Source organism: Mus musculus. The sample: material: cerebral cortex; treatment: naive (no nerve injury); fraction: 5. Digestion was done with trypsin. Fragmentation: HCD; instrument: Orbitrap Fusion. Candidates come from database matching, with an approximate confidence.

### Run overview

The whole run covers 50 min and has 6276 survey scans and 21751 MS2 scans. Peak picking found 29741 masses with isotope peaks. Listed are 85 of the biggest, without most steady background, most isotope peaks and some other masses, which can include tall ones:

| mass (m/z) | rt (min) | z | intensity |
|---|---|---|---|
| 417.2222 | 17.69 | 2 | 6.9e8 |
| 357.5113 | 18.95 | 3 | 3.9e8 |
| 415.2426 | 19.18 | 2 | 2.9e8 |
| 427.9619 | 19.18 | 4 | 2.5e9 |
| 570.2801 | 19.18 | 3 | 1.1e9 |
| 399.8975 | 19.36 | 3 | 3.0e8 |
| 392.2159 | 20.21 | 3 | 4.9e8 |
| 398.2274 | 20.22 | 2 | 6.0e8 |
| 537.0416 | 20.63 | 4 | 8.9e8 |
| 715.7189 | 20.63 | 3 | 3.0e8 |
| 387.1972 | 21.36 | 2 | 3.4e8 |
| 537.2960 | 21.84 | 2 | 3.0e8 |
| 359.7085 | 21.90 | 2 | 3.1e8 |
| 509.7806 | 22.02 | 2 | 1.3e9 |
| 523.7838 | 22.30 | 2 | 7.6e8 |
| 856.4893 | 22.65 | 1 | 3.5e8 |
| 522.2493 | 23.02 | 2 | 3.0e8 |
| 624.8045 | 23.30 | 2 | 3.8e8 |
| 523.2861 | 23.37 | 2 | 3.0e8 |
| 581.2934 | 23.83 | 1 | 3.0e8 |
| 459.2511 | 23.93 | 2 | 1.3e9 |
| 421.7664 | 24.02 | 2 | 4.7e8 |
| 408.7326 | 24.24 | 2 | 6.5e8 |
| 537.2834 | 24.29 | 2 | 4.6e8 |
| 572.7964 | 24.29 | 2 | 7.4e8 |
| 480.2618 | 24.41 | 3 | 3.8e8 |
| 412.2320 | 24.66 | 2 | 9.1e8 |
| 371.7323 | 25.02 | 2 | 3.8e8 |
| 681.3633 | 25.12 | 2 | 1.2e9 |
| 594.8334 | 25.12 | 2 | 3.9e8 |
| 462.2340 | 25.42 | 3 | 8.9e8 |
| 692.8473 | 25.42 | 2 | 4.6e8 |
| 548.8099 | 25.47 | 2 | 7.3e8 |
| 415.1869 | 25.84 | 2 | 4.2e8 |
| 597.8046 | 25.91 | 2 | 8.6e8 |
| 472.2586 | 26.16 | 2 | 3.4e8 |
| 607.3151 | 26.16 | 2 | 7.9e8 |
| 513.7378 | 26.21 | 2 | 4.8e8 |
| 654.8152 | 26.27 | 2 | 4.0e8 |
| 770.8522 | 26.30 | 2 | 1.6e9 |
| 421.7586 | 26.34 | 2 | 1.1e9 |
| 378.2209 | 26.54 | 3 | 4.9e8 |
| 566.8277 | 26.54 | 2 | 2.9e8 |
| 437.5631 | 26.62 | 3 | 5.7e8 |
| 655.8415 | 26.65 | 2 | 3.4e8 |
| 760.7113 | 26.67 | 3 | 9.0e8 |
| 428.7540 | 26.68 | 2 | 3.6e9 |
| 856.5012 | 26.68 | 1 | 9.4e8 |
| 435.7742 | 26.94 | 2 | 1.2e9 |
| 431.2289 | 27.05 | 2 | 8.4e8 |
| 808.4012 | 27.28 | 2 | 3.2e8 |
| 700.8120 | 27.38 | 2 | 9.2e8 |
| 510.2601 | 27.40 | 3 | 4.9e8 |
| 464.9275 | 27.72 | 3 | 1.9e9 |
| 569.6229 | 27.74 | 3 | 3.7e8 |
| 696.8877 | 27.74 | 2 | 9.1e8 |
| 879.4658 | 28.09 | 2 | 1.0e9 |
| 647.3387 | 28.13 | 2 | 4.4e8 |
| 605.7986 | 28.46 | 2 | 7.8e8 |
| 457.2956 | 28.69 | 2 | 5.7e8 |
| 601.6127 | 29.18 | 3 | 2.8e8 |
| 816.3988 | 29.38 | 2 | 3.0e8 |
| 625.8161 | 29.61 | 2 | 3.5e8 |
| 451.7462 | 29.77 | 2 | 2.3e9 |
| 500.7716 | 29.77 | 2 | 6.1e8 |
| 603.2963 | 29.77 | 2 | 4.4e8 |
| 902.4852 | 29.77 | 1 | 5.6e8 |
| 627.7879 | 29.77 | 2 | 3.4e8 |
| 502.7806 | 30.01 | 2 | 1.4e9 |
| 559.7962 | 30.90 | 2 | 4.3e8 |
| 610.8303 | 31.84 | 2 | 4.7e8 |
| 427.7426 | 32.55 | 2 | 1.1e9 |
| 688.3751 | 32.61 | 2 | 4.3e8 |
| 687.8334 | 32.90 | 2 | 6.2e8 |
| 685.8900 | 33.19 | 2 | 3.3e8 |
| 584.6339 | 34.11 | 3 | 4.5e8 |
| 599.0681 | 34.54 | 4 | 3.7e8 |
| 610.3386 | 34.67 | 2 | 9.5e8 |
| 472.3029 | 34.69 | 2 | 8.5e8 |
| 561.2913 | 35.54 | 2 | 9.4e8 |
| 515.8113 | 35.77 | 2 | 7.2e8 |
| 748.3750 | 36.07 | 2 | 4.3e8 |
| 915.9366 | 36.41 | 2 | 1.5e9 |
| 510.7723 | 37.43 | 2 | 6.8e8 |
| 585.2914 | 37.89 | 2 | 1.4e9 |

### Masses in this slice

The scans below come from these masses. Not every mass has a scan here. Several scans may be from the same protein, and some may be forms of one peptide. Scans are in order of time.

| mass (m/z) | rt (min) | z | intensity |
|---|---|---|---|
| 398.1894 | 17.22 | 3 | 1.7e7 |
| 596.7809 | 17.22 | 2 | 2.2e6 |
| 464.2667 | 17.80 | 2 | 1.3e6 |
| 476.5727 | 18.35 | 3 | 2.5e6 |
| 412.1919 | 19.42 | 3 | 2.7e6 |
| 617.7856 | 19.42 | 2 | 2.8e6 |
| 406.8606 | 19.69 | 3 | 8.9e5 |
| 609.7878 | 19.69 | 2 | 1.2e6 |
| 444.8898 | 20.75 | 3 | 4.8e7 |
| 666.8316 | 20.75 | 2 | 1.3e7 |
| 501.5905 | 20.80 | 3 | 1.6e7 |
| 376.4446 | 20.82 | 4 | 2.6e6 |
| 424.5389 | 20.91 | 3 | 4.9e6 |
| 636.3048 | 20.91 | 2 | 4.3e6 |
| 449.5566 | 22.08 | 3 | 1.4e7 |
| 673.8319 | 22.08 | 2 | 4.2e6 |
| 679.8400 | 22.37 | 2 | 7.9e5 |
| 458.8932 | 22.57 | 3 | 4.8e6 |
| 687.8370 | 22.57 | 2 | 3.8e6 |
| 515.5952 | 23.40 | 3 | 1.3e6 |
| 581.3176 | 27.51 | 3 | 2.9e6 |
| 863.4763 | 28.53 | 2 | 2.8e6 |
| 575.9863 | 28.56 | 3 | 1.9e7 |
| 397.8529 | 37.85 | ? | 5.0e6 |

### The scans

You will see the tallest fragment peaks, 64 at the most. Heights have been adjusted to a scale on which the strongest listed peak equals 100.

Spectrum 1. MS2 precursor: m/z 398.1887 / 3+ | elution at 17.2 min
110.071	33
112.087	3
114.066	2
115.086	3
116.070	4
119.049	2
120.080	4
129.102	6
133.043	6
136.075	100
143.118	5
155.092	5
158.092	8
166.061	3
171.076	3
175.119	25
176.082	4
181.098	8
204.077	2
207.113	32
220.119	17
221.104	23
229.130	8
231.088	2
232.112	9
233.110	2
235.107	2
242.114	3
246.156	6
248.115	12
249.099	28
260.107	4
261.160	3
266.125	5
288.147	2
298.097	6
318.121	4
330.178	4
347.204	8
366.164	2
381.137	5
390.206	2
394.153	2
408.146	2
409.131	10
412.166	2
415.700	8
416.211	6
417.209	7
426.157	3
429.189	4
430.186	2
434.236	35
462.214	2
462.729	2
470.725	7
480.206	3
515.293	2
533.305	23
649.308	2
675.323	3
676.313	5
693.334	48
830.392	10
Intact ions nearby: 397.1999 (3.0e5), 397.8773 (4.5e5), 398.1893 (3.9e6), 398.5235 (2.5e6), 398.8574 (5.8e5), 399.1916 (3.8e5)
Best candidate: AYQHC[Carbamidomethyl]VSTAR
Reliability: 0.99
Fragment matches: [(110.07, "imm. H"), (112.09, "imm. R-NH3"), (133.04, "imm. C(cam)"), (136.08, "imm. Y"), (158.09, "y1-NH3"), (175.12, "y1"), (207.11, "a2"), (229.13, "y2-NH3"), (232.11, "internal C[Carbamidomethyl]V-CO"), (235.11, "b2"), (246.16, "y2"), (260.11, "internal C[Carbamidomethyl]V"), (266.13, "internal QH"), (298.10, "internal HC[Carbamidomethyl]"), (330.18, "y3-NH3"), (347.20, "y3"), (415.70, "y7++"), (417.21, "y4-NH3"), (426.16, "internal QHC[Carbamidomethyl]"), (429.19, "internal YQH"), (434.24, "y4"), (470.73, "y8-H2O++"), (515.29, "y5-H2O"), (533.31, "y5"), (675.32, "y6-H2O"), (676.31, "y6-NH3"), (693.33, "y6"), (830.39, "y7")]

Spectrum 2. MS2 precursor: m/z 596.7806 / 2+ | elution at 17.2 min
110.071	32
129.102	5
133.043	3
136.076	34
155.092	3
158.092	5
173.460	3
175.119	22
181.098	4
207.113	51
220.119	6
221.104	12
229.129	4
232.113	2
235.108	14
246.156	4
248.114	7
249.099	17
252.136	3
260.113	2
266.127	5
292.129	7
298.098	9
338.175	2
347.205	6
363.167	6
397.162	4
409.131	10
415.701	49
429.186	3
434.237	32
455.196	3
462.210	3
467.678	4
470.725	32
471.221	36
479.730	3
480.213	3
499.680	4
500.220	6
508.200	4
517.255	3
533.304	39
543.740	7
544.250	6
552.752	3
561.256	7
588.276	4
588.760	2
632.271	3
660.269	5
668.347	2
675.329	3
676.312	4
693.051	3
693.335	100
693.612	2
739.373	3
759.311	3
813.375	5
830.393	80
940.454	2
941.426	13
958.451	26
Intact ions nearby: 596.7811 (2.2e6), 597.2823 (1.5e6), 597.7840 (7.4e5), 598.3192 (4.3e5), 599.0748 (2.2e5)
The same neutral mass as scan 1, at another charge and at about the same time. Shared peaks include that scan's y1, y2, y3, y4, y5, y6, y7 and y7++.
Best candidate: AYQHC[Carbamidomethyl]VSTAR
Reliability: 0.99
Fragment matches: [(110.07, "imm. H"), (133.04, "imm. C(cam)"), (136.08, "imm. Y"), (158.09, "y1-NH3"), (175.12, "y1"), (207.11, "a2"), (229.13, "y2-NH3"), (235.11, "b2"), (246.16, "y2"), (266.13, "internal QH"), (292.13, "internal YQ"), (298.10, "internal HC[Carbamidomethyl]"), (347.21, "y3"), (363.17, "b3"), (397.16, "internal HC[Carbamidomethyl]V"), (415.70, "y7++"), (429.19, "internal YQH"), (434.24, "y4"), (470.73, "y8-H2O++"), (471.22, "y8-NH3++"), (479.73, "y8++"), (500.22, "b4"), (533.30, "y5"), (552.75, "y9-NH3++"), (561.26, "y9++"), (675.33, "y6-H2O"), (676.31, "y6-NH3"), (693.34, "y6"), (813.38, "y7-NH3"), (830.39, "y7"), (941.43, "y8-NH3"), (958.45, "y8")]

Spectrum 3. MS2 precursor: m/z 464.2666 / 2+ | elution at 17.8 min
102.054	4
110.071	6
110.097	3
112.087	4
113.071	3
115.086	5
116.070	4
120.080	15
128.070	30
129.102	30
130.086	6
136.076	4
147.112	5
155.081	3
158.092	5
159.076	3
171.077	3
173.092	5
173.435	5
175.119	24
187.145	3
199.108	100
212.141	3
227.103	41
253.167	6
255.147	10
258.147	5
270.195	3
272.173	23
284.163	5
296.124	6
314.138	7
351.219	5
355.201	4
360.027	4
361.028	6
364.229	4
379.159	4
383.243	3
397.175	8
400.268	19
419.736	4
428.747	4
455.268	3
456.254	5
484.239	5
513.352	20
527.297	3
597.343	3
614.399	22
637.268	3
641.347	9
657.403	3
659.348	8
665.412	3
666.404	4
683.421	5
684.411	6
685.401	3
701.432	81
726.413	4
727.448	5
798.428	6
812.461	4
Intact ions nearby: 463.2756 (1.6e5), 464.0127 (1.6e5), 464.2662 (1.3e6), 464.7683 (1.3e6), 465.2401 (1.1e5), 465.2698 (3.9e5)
Best candidate: [Delta:H(2)C(2)]-AESTIKPR
Reliability: 0.80
Fragment matches: [(102.05, "imm. E"), (112.09, "imm. R-NH3"), (158.09, "y1-NH3"), (175.12, "y1"), (199.11, "a2"), (227.10, "b2"), (255.15, "y2-NH3"), (272.17, "y2"), (296.12, "b3-H2O"), (314.14, "b3"), (351.22, "y6++"), (383.24, "y3-NH3"), (397.18, "b4-H2O"), (400.27, "y3"), (513.35, "y4"), (614.40, "y5"), (683.42, "y6-H2O"), (684.41, "y6-NH3"), (701.43, "y6"), (812.46, "y7-H2O")]

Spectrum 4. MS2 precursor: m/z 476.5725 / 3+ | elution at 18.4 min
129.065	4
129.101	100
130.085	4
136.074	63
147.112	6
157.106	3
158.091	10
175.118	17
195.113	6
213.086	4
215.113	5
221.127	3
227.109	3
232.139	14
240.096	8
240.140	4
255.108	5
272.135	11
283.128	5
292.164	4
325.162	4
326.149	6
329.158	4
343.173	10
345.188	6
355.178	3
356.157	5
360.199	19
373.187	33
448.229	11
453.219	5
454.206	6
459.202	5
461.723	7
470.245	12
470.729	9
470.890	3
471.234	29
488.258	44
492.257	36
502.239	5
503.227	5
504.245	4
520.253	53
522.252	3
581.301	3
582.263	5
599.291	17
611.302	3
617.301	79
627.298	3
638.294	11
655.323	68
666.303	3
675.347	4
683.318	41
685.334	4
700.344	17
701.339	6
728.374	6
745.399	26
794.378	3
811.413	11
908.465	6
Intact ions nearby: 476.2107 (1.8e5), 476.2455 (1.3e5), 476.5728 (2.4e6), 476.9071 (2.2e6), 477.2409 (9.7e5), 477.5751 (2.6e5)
Best candidate: RDTFYKEQQGR
Reliability: 0.99
Fragment matches: [(136.07, "imm. Y"), (158.09, "y1-NH3"), (175.12, "y1"), (215.11, "y2-NH3"), (232.14, "y2"), (255.11, "b2-NH3"), (272.14, "b2"), (292.16, "internal YK"), (343.17, "y3-NH3"), (345.19, "a3"), (355.18, "b3-H2O"), (356.16, "b3-NH3"), (360.20, "y3"), (373.19, "b3"), (461.72, "b7-H2O++"), (470.25, "y4-H2O"), (470.73, "b7++"), (470.89, "precursor-NH3+++"), (471.23, "y4-NH3"), (488.26, "y4"), (492.26, "a4"), (502.24, "b4-H2O"), (503.23, "b4-NH3"), (520.25, "b4"), (599.29, "y5-H2O"), (617.30, "y5"), (627.30, "b10++"), (655.32, "a5"), (683.32, "b5"), (728.37, "y6-NH3"), (745.40, "y6"), (794.38, "b6-NH3"), (811.41, "b6"), (908.47, "y7")]

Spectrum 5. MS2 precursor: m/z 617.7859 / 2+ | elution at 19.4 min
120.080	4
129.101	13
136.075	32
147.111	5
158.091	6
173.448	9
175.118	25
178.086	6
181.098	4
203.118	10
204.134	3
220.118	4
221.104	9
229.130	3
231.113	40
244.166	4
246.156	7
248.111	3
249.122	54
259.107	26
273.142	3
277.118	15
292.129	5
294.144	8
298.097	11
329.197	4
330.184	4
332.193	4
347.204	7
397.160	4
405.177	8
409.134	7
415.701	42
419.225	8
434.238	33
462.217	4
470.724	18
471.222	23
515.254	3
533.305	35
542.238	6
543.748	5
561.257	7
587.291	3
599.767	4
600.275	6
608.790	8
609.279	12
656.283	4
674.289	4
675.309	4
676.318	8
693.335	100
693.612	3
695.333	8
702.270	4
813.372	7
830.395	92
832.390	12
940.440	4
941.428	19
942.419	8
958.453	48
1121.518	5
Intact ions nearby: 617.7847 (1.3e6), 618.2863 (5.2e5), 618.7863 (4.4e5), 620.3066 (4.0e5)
Compared with scan 2, this peptide measures about 42.01 Da heavier. Shared peaks include scan 2's y3, y4, y5, y6, y7, y7++, y8 and y9++. Moved by the same mass: that scan's b2 to 277.12, b3 to 405.18, b4 to 542.24.
Best candidate: [Acetyl]-AYQHC[Carbamidomethyl]VSTAR
Reliability: 0.90
Fragment matches: [(136.08, "imm. Y"), (158.09, "y1-NH3"), (175.12, "y1"), (229.13, "y2-NH3"), (246.16, "y2"), (249.12, "a2"), (259.11, "b2-H2O"), (277.12, "b2"), (292.13, "internal YQ"), (298.10, "internal HC[Carbamidomethyl]"), (329.20, "y3-H2O"), (347.20, "y3"), (405.18, "b3"), (415.70, "y7++"), (434.24, "y4"), (470.72, "y8-H2O++"), (471.22, "y8-NH3++"), (533.31, "y5"), (542.24, "b4"), (561.26, "y9++"), (693.34, "y6"), (702.27, "b5"), (813.37, "y7-NH3"), (830.40, "y7"), (940.44, "y8-H2O"), (941.43, "y8-NH3"), (958.45, "y8"), (1121.52, "y9")]

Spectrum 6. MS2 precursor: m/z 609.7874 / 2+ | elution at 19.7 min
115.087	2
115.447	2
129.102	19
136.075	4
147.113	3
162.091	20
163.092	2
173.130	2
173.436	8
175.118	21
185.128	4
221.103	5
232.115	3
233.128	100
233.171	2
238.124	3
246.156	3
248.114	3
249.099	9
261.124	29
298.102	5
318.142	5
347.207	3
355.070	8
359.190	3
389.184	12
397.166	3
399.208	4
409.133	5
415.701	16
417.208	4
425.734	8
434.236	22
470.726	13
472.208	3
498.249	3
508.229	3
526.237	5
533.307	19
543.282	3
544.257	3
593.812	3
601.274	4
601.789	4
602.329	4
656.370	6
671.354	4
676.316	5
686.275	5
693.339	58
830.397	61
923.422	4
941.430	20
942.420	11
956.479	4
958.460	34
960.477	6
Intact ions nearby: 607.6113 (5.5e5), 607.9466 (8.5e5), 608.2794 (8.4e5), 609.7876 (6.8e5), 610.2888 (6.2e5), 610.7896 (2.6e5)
Against scan 2, this peptide measures about 26.01 Da heavier. The peaks in common include that scan's y2, y3, y4, y5, y6, y7, y7++ and y8. Moved by the same mass: that scan's b2 to 261.12, b3 to 389.18, b4 to 526.24.
Best candidate: [Delta:H(2)C(2)]-AYQHC[Carbamidomethyl]VSTAR
Reliability: 0.90
Fragment matches: [(136.08, "imm. Y"), (175.12, "y1"), (233.13, "a2"), (246.16, "y2"), (261.12, "b2"), (347.21, "y3"), (389.18, "b3"), (397.17, "internal HC[Carbamidomethyl]V"), (415.70, "y7++"), (417.21, "y4-NH3"), (434.24, "y4"), (470.73, "y8-H2O++"), (498.25, "a4"), (508.23, "b4-H2O"), (526.24, "b4"), (533.31, "y5"), (601.27, "precursor-NH3++"), (676.32, "y6-NH3"), (686.28, "b5"), (693.34, "y6"), (830.40, "y7"), (941.43, "y8-NH3"), (958.46, "y8")]

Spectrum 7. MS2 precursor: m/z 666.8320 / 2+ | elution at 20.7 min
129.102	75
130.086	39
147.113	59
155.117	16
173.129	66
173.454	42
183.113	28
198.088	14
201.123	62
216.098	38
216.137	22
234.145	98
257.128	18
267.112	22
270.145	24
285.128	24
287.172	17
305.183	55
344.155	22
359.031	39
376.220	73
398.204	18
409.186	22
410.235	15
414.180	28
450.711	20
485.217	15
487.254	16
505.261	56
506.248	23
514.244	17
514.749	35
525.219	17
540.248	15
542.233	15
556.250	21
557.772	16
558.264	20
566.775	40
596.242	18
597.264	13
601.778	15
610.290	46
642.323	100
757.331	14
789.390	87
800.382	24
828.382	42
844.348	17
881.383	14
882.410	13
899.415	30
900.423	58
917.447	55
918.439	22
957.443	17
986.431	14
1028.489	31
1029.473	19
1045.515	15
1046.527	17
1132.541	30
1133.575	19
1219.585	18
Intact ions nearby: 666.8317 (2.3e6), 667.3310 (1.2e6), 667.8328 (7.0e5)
Best candidate: LSSQQFHEAASK
Reliability: 0.99
Fragment matches: [(129.10, "y1-H2O"), (130.09, "y1-NH3"), (147.11, "y1"), (173.13, "a2"), (183.11, "b2-H2O"), (198.09, "internal SQ-H2O"), (201.12, "b2"), (216.10, "internal SQ"), (216.14, "y2-H2O"), (234.15, "y2"), (267.11, "internal HE"), (270.15, "b3-H2O"), (287.17, "y3-H2O"), (305.18, "y3"), (344.16, "internal SQQ"), (376.22, "y4"), (398.20, "b4-H2O"), (409.19, "internal HEAA"), (414.18, "internal FHE"), (450.71, "y8-NH3++"), (485.22, "internal FHEA"), (487.25, "y5-H2O"), (505.26, "y5"), (514.75, "b9++"), (542.23, "internal QFHE"), (557.77, "y10-H2O++"), (558.26, "y10-NH3++"), (566.78, "y10++"), (601.78, "y11-NH3++"), (610.29, "y11++"), (642.32, "y6"), (789.39, "y7"), (900.42, "y8-NH3"), (917.45, "y8"), (957.44, "b8"), (1028.49, "b9"), (1045.52, "y9"), (1046.53, "y9 isotope"), (1132.54, "y10"), (1219.59, "y11")]

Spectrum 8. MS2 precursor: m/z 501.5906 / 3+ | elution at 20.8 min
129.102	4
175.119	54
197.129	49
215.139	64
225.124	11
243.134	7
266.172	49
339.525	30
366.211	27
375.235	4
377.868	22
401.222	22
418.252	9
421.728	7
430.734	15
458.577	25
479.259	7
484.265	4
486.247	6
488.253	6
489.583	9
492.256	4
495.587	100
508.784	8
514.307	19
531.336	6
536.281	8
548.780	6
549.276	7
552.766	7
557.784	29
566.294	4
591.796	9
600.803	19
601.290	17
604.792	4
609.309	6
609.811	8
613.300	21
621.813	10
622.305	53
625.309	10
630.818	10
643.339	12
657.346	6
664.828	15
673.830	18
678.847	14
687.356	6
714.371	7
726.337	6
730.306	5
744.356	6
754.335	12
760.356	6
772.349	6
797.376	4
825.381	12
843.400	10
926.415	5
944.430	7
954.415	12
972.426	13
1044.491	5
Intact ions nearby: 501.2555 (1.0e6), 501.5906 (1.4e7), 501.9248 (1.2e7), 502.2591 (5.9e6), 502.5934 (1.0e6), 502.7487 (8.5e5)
Best candidate: ELEDREAELSRR
Reliability: 0.99
Fragment matches: [(175.12, "y1"), (215.14, "a2"), (225.12, "b2-H2O"), (243.13, "b2"), (266.17, "y4++"), (366.21, "y6++"), (377.87, "y9+++"), (401.22, "y3-NH3"), (418.25, "y3"), (421.73, "y7-H2O++"), (430.73, "y7++"), (458.58, "y11+++"), (495.59, "precursor-H2O+++"), (508.78, "y8++"), (514.31, "y4-NH3"), (531.34, "y4"), (557.78, "y9-NH3++"), (566.29, "y9++"), (621.81, "y10-H2O++"), (622.31, "y10-NH3++"), (630.82, "y10++"), (664.83, "b11++"), (678.85, "y11-NH3++"), (687.36, "y11++"), (744.36, "a6"), (754.34, "b6-H2O"), (772.35, "b6"), (825.38, "b7-H2O"), (944.43, "a8"), (954.42, "b8-H2O"), (972.43, "b8")]

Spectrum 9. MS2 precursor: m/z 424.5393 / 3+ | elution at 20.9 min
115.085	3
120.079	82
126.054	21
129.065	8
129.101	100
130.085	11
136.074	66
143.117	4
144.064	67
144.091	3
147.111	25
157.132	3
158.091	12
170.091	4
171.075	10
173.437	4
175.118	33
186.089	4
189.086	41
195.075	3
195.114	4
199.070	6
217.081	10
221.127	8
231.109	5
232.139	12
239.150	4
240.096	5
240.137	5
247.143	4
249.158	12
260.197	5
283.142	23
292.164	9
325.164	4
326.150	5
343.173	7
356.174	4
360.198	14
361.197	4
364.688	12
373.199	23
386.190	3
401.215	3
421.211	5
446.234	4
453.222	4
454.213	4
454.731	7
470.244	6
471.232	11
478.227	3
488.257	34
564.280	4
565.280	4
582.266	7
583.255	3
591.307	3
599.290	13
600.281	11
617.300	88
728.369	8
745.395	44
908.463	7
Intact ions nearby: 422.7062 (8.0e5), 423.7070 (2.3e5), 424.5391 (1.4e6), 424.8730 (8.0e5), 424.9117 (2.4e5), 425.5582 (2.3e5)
Compared with scan 4, this peptide measures about 156.10 Da lighter. Recurring here: scan 4's y1, y2, y3, y4, y5, y6 and y7. Shifted by that mass: scan 4's b3 to 217.08 (b2 here).
Best candidate: DTFYKEQQGR
Reliability: 0.99
Fragment matches: [(120.08, "imm. F"), (136.07, "imm. Y"), (158.09, "y1-NH3"), (175.12, "y1"), (189.09, "a2"), (199.07, "b2-H2O"), (217.08, "b2"), (232.14, "y2"), (292.16, "internal YK"), (343.17, "y3-NH3"), (360.20, "y3"), (364.69, "y6-NH3++"), (373.20, "y6++"), (454.73, "y7++"), (470.24, "y4-H2O"), (471.23, "y4-NH3"), (488.26, "y4"), (599.29, "y5-H2O"), (600.28, "y5-NH3"), (617.30, "y5"), (728.37, "y6-NH3"), (745.40, "y6"), (908.46, "y7")]

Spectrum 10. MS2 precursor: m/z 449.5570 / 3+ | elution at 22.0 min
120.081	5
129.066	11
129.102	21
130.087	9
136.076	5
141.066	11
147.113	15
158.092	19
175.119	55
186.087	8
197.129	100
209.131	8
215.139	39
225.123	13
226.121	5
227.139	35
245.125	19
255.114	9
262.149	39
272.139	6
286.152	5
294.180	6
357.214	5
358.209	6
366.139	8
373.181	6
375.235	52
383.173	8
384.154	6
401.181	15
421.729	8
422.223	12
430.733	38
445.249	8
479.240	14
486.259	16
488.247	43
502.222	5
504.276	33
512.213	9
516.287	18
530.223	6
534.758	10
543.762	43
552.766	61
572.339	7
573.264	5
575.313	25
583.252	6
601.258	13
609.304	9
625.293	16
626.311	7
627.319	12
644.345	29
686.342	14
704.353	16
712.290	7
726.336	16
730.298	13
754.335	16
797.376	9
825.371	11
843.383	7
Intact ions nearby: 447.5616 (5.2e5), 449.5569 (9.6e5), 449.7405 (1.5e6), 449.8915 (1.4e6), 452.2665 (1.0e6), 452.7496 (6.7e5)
Relative to scan 8, this peptide measures about 156.10 Da lighter. The peaks in common include that scan's y1. Shifted by that mass, divided by the ion's charge: scan 8's y3 to 262.15 (y2 here), y4 to 375.24 (y3 here), y8++ to 430.73 (y7++ here), y9++ to 488.25 (y8++ here), y10++ to 552.77 (y9++ here).
Best candidate: ELEDREAELSR
Reliability: 0.99
Fragment matches: [(158.09, "y1-NH3"), (175.12, "y1"), (215.14, "a2"), (225.12, "b2-H2O"), (245.13, "y2-NH3"), (262.15, "y2"), (286.15, "internal RE"), (358.21, "y3-NH3"), (375.24, "y3"), (421.73, "y7-H2O++"), (422.22, "y7-NH3++"), (430.73, "y7++"), (479.24, "y8-H2O++"), (488.25, "y8++"), (504.28, "y4"), (530.22, "internal EDRE"), (543.76, "y9-H2O++"), (552.77, "y9++"), (575.31, "y5"), (609.30, "y10++"), (625.29, "b5-H2O"), (686.34, "y6-H2O"), (704.35, "y6"), (754.34, "b6-H2O"), (825.37, "b7-H2O"), (843.38, "b7")]

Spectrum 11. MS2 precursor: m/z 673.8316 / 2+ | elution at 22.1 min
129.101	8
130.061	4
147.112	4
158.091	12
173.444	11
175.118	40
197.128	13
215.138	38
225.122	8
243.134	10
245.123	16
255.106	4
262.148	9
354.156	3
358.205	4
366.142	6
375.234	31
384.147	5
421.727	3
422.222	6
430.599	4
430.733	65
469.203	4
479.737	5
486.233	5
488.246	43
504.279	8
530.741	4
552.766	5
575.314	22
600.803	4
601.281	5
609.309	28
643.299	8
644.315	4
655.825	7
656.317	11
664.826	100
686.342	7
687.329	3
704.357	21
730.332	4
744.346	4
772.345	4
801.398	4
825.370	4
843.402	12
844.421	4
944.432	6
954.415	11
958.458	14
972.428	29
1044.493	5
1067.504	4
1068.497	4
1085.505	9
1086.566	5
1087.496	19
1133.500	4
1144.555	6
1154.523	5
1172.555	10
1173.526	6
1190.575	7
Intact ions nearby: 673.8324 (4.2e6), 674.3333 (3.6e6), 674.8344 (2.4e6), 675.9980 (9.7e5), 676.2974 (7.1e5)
Same neutral mass as scan 10, at another charge and at about the same time. The peaks in common include that scan's y3, y4, y5, y6, y7++, y8++, y9++ and y10++.
Best candidate: ELEDREAELSR
Reliability: 0.99
Fragment matches: [(158.09, "y1-NH3"), (175.12, "y1"), (215.14, "a2"), (225.12, "b2-H2O"), (243.13, "b2"), (245.12, "y2-NH3"), (262.15, "y2"), (358.21, "y3-NH3"), (375.23, "y3"), (421.73, "y7-H2O++"), (422.22, "y7-NH3++"), (430.73, "y7++"), (479.74, "y8-NH3++"), (486.23, "internal REAE"), (488.25, "y8++"), (504.28, "y4"), (552.77, "y9++"), (575.31, "y5"), (600.80, "y10-NH3++"), (609.31, "y10++"), (643.30, "b5"), (664.83, "precursor-H2O++"), (686.34, "y6-H2O"), (687.33, "y6-NH3"), (704.36, "y6"), (744.35, "a6"), (772.35, "b6"), (825.37, "b7-H2O"), (944.43, "a8"), (954.42, "b8-H2O"), (958.46, "y8-NH3"), (972.43, "b8"), (1067.50, "b9-H2O"), (1085.51, "b9"), (1087.50, "y9-NH3"), (1154.52, "b10-H2O"), (1172.56, "b10")]

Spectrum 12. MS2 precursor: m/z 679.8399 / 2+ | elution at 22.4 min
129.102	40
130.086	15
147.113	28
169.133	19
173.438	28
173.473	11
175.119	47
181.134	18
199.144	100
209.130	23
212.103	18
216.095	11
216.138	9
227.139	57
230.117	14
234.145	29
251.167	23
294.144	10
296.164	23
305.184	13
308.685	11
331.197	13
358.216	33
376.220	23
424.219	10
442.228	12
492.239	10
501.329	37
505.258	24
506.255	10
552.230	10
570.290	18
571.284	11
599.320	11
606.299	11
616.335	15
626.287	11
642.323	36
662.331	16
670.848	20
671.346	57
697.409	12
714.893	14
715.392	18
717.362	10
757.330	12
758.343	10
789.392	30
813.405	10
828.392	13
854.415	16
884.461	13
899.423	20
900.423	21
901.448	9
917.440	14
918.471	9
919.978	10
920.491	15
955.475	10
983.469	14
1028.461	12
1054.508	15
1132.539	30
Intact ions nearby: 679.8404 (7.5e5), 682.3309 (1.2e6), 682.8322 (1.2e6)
Compared with scan 7, this peptide measures about 26.02 Da heavier. Recurring here: scan 7's y2, y3, y4, y5, y6, y7, y8 and y10. Shifted by that mass: scan 7's b2 to 227.14, b8 to 983.47, b9 to 1054.51.
Best candidate: [Delta:H(2)C(2)]-LSSQQFHEAASK
Reliability: 0.90
Fragment matches: [(129.10, "y1-H2O"), (130.09, "y1-NH3"), (147.11, "y1"), (199.14, "a2"), (209.13, "b2-H2O"), (212.10, "internal AAS-H2O"), (216.14, "y2-H2O"), (227.14, "b2"), (230.12, "internal AAS"), (234.15, "y2"), (296.16, "b3-H2O"), (305.18, "y3"), (376.22, "y4"), (424.22, "b4-H2O"), (442.23, "b4"), (492.24, "b8++"), (505.26, "y5"), (570.29, "b5"), (642.32, "y6"), (717.36, "b6"), (789.39, "y7"), (854.42, "b7"), (899.42, "y8-H2O"), (900.42, "y8-NH3"), (917.44, "y8"), (983.47, "b8"), (1028.46, "y9-NH3"), (1054.51, "b9"), (1132.54, "y10")]

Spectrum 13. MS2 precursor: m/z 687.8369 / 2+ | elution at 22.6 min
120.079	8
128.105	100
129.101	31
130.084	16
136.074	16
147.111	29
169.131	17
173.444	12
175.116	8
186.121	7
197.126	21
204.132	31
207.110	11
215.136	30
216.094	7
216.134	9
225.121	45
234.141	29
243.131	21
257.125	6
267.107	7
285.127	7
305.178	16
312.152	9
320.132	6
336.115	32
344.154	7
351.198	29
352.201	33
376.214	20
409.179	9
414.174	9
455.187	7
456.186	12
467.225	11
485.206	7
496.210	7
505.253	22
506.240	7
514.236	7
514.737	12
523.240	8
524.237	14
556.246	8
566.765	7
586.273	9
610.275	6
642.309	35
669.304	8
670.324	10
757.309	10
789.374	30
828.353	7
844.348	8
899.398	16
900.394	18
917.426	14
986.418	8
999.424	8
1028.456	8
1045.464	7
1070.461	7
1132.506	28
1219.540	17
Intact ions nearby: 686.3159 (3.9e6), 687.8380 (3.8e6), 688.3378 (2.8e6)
Against scan 7, the neutral mass is about 42.01 Da heavier. Recurring here: that scan's y2, y3, y4, y5, y6, y7, y10++ and y11++. Shifted by that mass: that scan's b2 to 243.13.
Best candidate: [Acetyl]-LSSQQFHEAASK
Reliability: 0.90
Fragment matches: [(120.08, "imm. F"), (128.11, "a1"), (129.10, "y1-H2O"), (130.08, "y1-NH3"), (147.11, "y1"), (215.14, "a2"), (216.09, "internal SQ"), (216.13, "y2-H2O"), (225.12, "b2-H2O"), (234.14, "y2"), (243.13, "b2"), (267.11, "internal HE"), (305.18, "y3"), (312.15, "b3-H2O"), (344.15, "internal SQQ"), (376.21, "y4"), (409.18, "internal HEAA"), (414.17, "internal FHE"), (485.21, "internal FHEA"), (505.25, "y5"), (514.74, "y9-NH3++"), (566.77, "y10++"), (586.27, "b5"), (610.28, "y11++"), (642.31, "y6"), (789.37, "y7"), (917.43, "y8"), (1028.46, "y9-NH3")]

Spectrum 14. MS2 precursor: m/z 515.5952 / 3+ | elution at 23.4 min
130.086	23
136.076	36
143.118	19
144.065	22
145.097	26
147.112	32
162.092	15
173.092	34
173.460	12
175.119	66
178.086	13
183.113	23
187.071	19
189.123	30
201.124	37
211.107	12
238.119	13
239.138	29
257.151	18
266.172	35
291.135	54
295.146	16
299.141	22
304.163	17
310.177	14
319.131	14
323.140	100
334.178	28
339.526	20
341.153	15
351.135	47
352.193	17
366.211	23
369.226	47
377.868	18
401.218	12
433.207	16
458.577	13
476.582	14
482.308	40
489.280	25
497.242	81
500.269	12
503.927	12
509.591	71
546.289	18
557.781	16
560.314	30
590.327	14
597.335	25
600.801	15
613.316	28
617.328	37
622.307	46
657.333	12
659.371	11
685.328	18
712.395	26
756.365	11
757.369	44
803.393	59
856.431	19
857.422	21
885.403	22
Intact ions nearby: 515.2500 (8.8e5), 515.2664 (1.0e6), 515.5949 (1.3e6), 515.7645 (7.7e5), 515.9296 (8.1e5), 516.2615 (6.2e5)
Best candidate: unassigned

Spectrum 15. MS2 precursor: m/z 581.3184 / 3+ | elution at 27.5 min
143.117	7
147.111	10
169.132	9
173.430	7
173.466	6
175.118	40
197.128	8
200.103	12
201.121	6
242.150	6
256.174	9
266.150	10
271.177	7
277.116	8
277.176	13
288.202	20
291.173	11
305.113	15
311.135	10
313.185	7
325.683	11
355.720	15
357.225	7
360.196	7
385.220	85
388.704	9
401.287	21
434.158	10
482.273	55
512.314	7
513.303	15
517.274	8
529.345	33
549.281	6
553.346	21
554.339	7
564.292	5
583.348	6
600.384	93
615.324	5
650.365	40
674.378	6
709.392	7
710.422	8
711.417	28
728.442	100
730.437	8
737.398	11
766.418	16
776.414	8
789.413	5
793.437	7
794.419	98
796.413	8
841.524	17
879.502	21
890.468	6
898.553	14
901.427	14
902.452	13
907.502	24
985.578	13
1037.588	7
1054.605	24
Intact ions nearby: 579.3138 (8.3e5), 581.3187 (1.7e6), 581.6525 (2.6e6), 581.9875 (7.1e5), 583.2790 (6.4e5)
Best candidate: RVEP[Oxidation]VC[Carbamidomethyl]SGLQAQILR
Reliability: 0.65
Fragment matches: [(175.12, "y1"), (200.10, "internal QA"), (242.15, "internal LQ"), (256.17, "b2"), (271.18, "y2-NH3"), (288.20, "y2"), (313.19, "internal LQA"), (357.23, "a3"), (385.22, "b3"), (401.29, "y3"), (512.31, "y4-NH3"), (529.35, "y4"), (583.35, "y5-NH3"), (600.38, "y5"), (711.42, "y6-NH3"), (728.44, "y6"), (841.52, "y7"), (898.55, "y8"), (901.43, "b8"), (985.58, "y9")]

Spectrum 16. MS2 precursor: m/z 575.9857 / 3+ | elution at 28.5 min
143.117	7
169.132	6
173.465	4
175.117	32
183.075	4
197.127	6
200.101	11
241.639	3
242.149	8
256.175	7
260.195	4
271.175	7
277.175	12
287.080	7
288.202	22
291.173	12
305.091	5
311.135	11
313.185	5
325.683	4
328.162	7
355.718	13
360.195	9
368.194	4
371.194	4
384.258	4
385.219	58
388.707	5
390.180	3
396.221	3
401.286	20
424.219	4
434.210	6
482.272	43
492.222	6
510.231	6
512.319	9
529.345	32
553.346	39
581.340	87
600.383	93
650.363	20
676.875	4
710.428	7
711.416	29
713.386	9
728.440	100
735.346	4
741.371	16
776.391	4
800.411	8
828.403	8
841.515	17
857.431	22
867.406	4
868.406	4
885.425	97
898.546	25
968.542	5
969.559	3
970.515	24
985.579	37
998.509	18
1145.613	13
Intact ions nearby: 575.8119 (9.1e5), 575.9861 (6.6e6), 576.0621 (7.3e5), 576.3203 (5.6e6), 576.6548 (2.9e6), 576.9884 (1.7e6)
Best candidate: RVEPVC[Carbamidomethyl]SGLQAQILR
Reliability: 0.99
Fragment matches: [(169.13, "internal PV-CO"), (175.12, "y1"), (197.13, "internal PV"), (200.10, "internal QA"), (241.64, "b4++"), (242.15, "internal LQ"), (256.18, "b2"), (271.18, "y2-NH3"), (287.08, "internal C[Carbamidomethyl]SG-H2O"), (288.20, "y2"), (291.17, "b5++"), (305.09, "internal C[Carbamidomethyl]SG"), (313.19, "internal LQA"), (328.16, "internal QAQ"), (368.19, "b3-NH3"), (384.26, "y3-NH3"), (385.22, "b3"), (401.29, "y3"), (434.21, "b8-H2O++"), (482.27, "b4"), (512.32, "y4-NH3"), (529.35, "y4"), (553.35, "a5"), (581.34, "b5"), (600.38, "y5"), (711.42, "y6-NH3"), (728.44, "y6"), (741.37, "b6"), (800.41, "a7"), (828.40, "b7"), (857.43, "a8"), (867.41, "b8-H2O"), (868.41, "b8-NH3"), (885.43, "b8"), (898.55, "y8"), (968.54, "y9-NH3"), (970.52, "a9"), (985.58, "y9"), (998.51, "b9"), (1145.61, "y10")]

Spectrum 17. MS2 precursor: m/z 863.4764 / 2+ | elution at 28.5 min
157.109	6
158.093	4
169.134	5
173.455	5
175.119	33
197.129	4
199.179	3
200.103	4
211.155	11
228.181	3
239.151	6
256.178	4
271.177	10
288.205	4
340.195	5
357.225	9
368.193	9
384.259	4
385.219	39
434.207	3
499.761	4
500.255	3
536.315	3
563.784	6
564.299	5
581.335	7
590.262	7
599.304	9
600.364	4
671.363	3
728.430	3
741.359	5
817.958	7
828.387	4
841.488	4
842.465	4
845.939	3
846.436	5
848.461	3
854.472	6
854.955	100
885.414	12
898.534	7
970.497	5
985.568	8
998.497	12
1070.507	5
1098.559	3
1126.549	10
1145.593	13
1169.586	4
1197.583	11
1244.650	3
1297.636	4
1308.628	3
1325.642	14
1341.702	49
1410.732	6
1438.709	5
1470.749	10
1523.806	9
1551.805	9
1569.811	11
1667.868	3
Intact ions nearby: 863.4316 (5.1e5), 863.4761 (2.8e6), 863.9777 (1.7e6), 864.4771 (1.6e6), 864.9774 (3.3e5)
The same neutral mass as scan 16, at another charge and at about the same time. Shared peaks include that scan's b8, b9, y1, y2, y6, y8, y9 and y10.
Best candidate: RVEPVC[Carbamidomethyl]SGLQAQILR
Reliability: 0.99
Fragment matches: [(158.09, "y1-NH3"), (175.12, "y1"), (228.18, "a2"), (239.15, "b2-NH3"), (256.18, "b2"), (271.18, "y2-NH3"), (288.21, "y2"), (357.23, "a3"), (368.19, "b3-NH3"), (384.26, "y3-NH3"), (385.22, "b3"), (434.21, "b8-H2O++"), (499.76, "b9++"), (563.78, "b10++"), (564.30, "y10-H2O++"), (581.34, "b5"), (599.30, "b11++"), (600.36, "y5"), (671.36, "y12++"), (728.43, "y6"), (741.36, "b6"), (828.39, "b7"), (854.47, "precursor-H2O++"), (854.96, "precursor-NH3++"), (885.41, "b8"), (898.53, "y8"), (970.50, "a9"), (985.57, "y9"), (998.50, "b9"), (1098.56, "a10"), (1126.55, "b10"), (1145.59, "y10"), (1197.58, "b11"), (1244.65, "y11"), (1308.63, "b12-NH3"), (1325.64, "b12"), (1341.70, "y12"), (1410.73, "a13"), (1438.71, "b13"), (1470.75, "y13"), (1551.81, "b14"), (1569.81, "y14")]

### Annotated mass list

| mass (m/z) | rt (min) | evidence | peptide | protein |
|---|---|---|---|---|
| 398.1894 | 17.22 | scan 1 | AYQHC[Carbamidomethyl]VSTAR | Chchd6 |
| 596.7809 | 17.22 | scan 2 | AYQHC[Carbamidomethyl]VSTAR | Chchd6 |
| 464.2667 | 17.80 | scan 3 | [Delta:H(2)C(2)]-AESTIKPR (uncertain) | Chchd6, if the peptide is right |
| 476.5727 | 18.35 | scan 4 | RDTFYKEQQGR | Chchd6 |
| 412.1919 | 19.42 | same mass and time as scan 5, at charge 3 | [Acetyl]-AYQHC[Carbamidomethyl]VSTAR | Chchd6 |
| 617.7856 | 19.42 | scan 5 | [Acetyl]-AYQHC[Carbamidomethyl]VSTAR | Chchd6 |
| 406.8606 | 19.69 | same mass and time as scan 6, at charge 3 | [Delta:H(2)C(2)]-AYQHC[Carbamidomethyl]VSTAR | Chchd6 |
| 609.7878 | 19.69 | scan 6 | [Delta:H(2)C(2)]-AYQHC[Carbamidomethyl]VSTAR | Chchd6 |
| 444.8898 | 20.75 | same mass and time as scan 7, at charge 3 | LSSQQFHEAASK | Chchd6 |
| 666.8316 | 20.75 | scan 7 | LSSQQFHEAASK | Chchd6 |
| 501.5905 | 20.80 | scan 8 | ELEDREAELSRR | Chchd6 |
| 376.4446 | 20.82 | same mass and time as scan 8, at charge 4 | ELEDREAELSRR | Chchd6 |
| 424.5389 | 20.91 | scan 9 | DTFYKEQQGR | Chchd6 |
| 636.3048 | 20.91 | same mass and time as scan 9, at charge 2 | DTFYKEQQGR | Chchd6 |
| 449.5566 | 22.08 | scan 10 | ELEDREAELSR | Chchd6 |
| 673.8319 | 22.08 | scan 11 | ELEDREAELSR | Chchd6 |
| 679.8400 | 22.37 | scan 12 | [Delta:H(2)C(2)]-LSSQQFHEAASK | Chchd6 |
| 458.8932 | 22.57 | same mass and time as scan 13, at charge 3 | [Acetyl]-LSSQQFHEAASK | Chchd6 |
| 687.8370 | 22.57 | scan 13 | [Acetyl]-LSSQQFHEAASK | Chchd6 |
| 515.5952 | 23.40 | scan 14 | unknown | - |
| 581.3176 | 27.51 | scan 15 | RVEP[Oxidation]VC[Carbamidomethyl]SGLQAQILR (uncertain) | Chchd6, if the peptide is right |
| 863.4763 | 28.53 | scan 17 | RVEPVC[Carbamidomethyl]SGLQAQILR | Chchd6 |
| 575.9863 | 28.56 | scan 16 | RVEPVC[Carbamidomethyl]SGLQAQILR | Chchd6 |
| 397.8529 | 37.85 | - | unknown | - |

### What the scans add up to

- Scans 1, 2, 4, 5, 6, 7, 8, 9, 10, 11, 12, 13, 16 and 17: 7 peptides of MICOS complex subunit Mic25 (Chchd6, Q91VN4). These scans cover residues 178-199, 210-221, 230-244 and 262-271 of its 273 residues. Scans 3 and 15 may belong here too.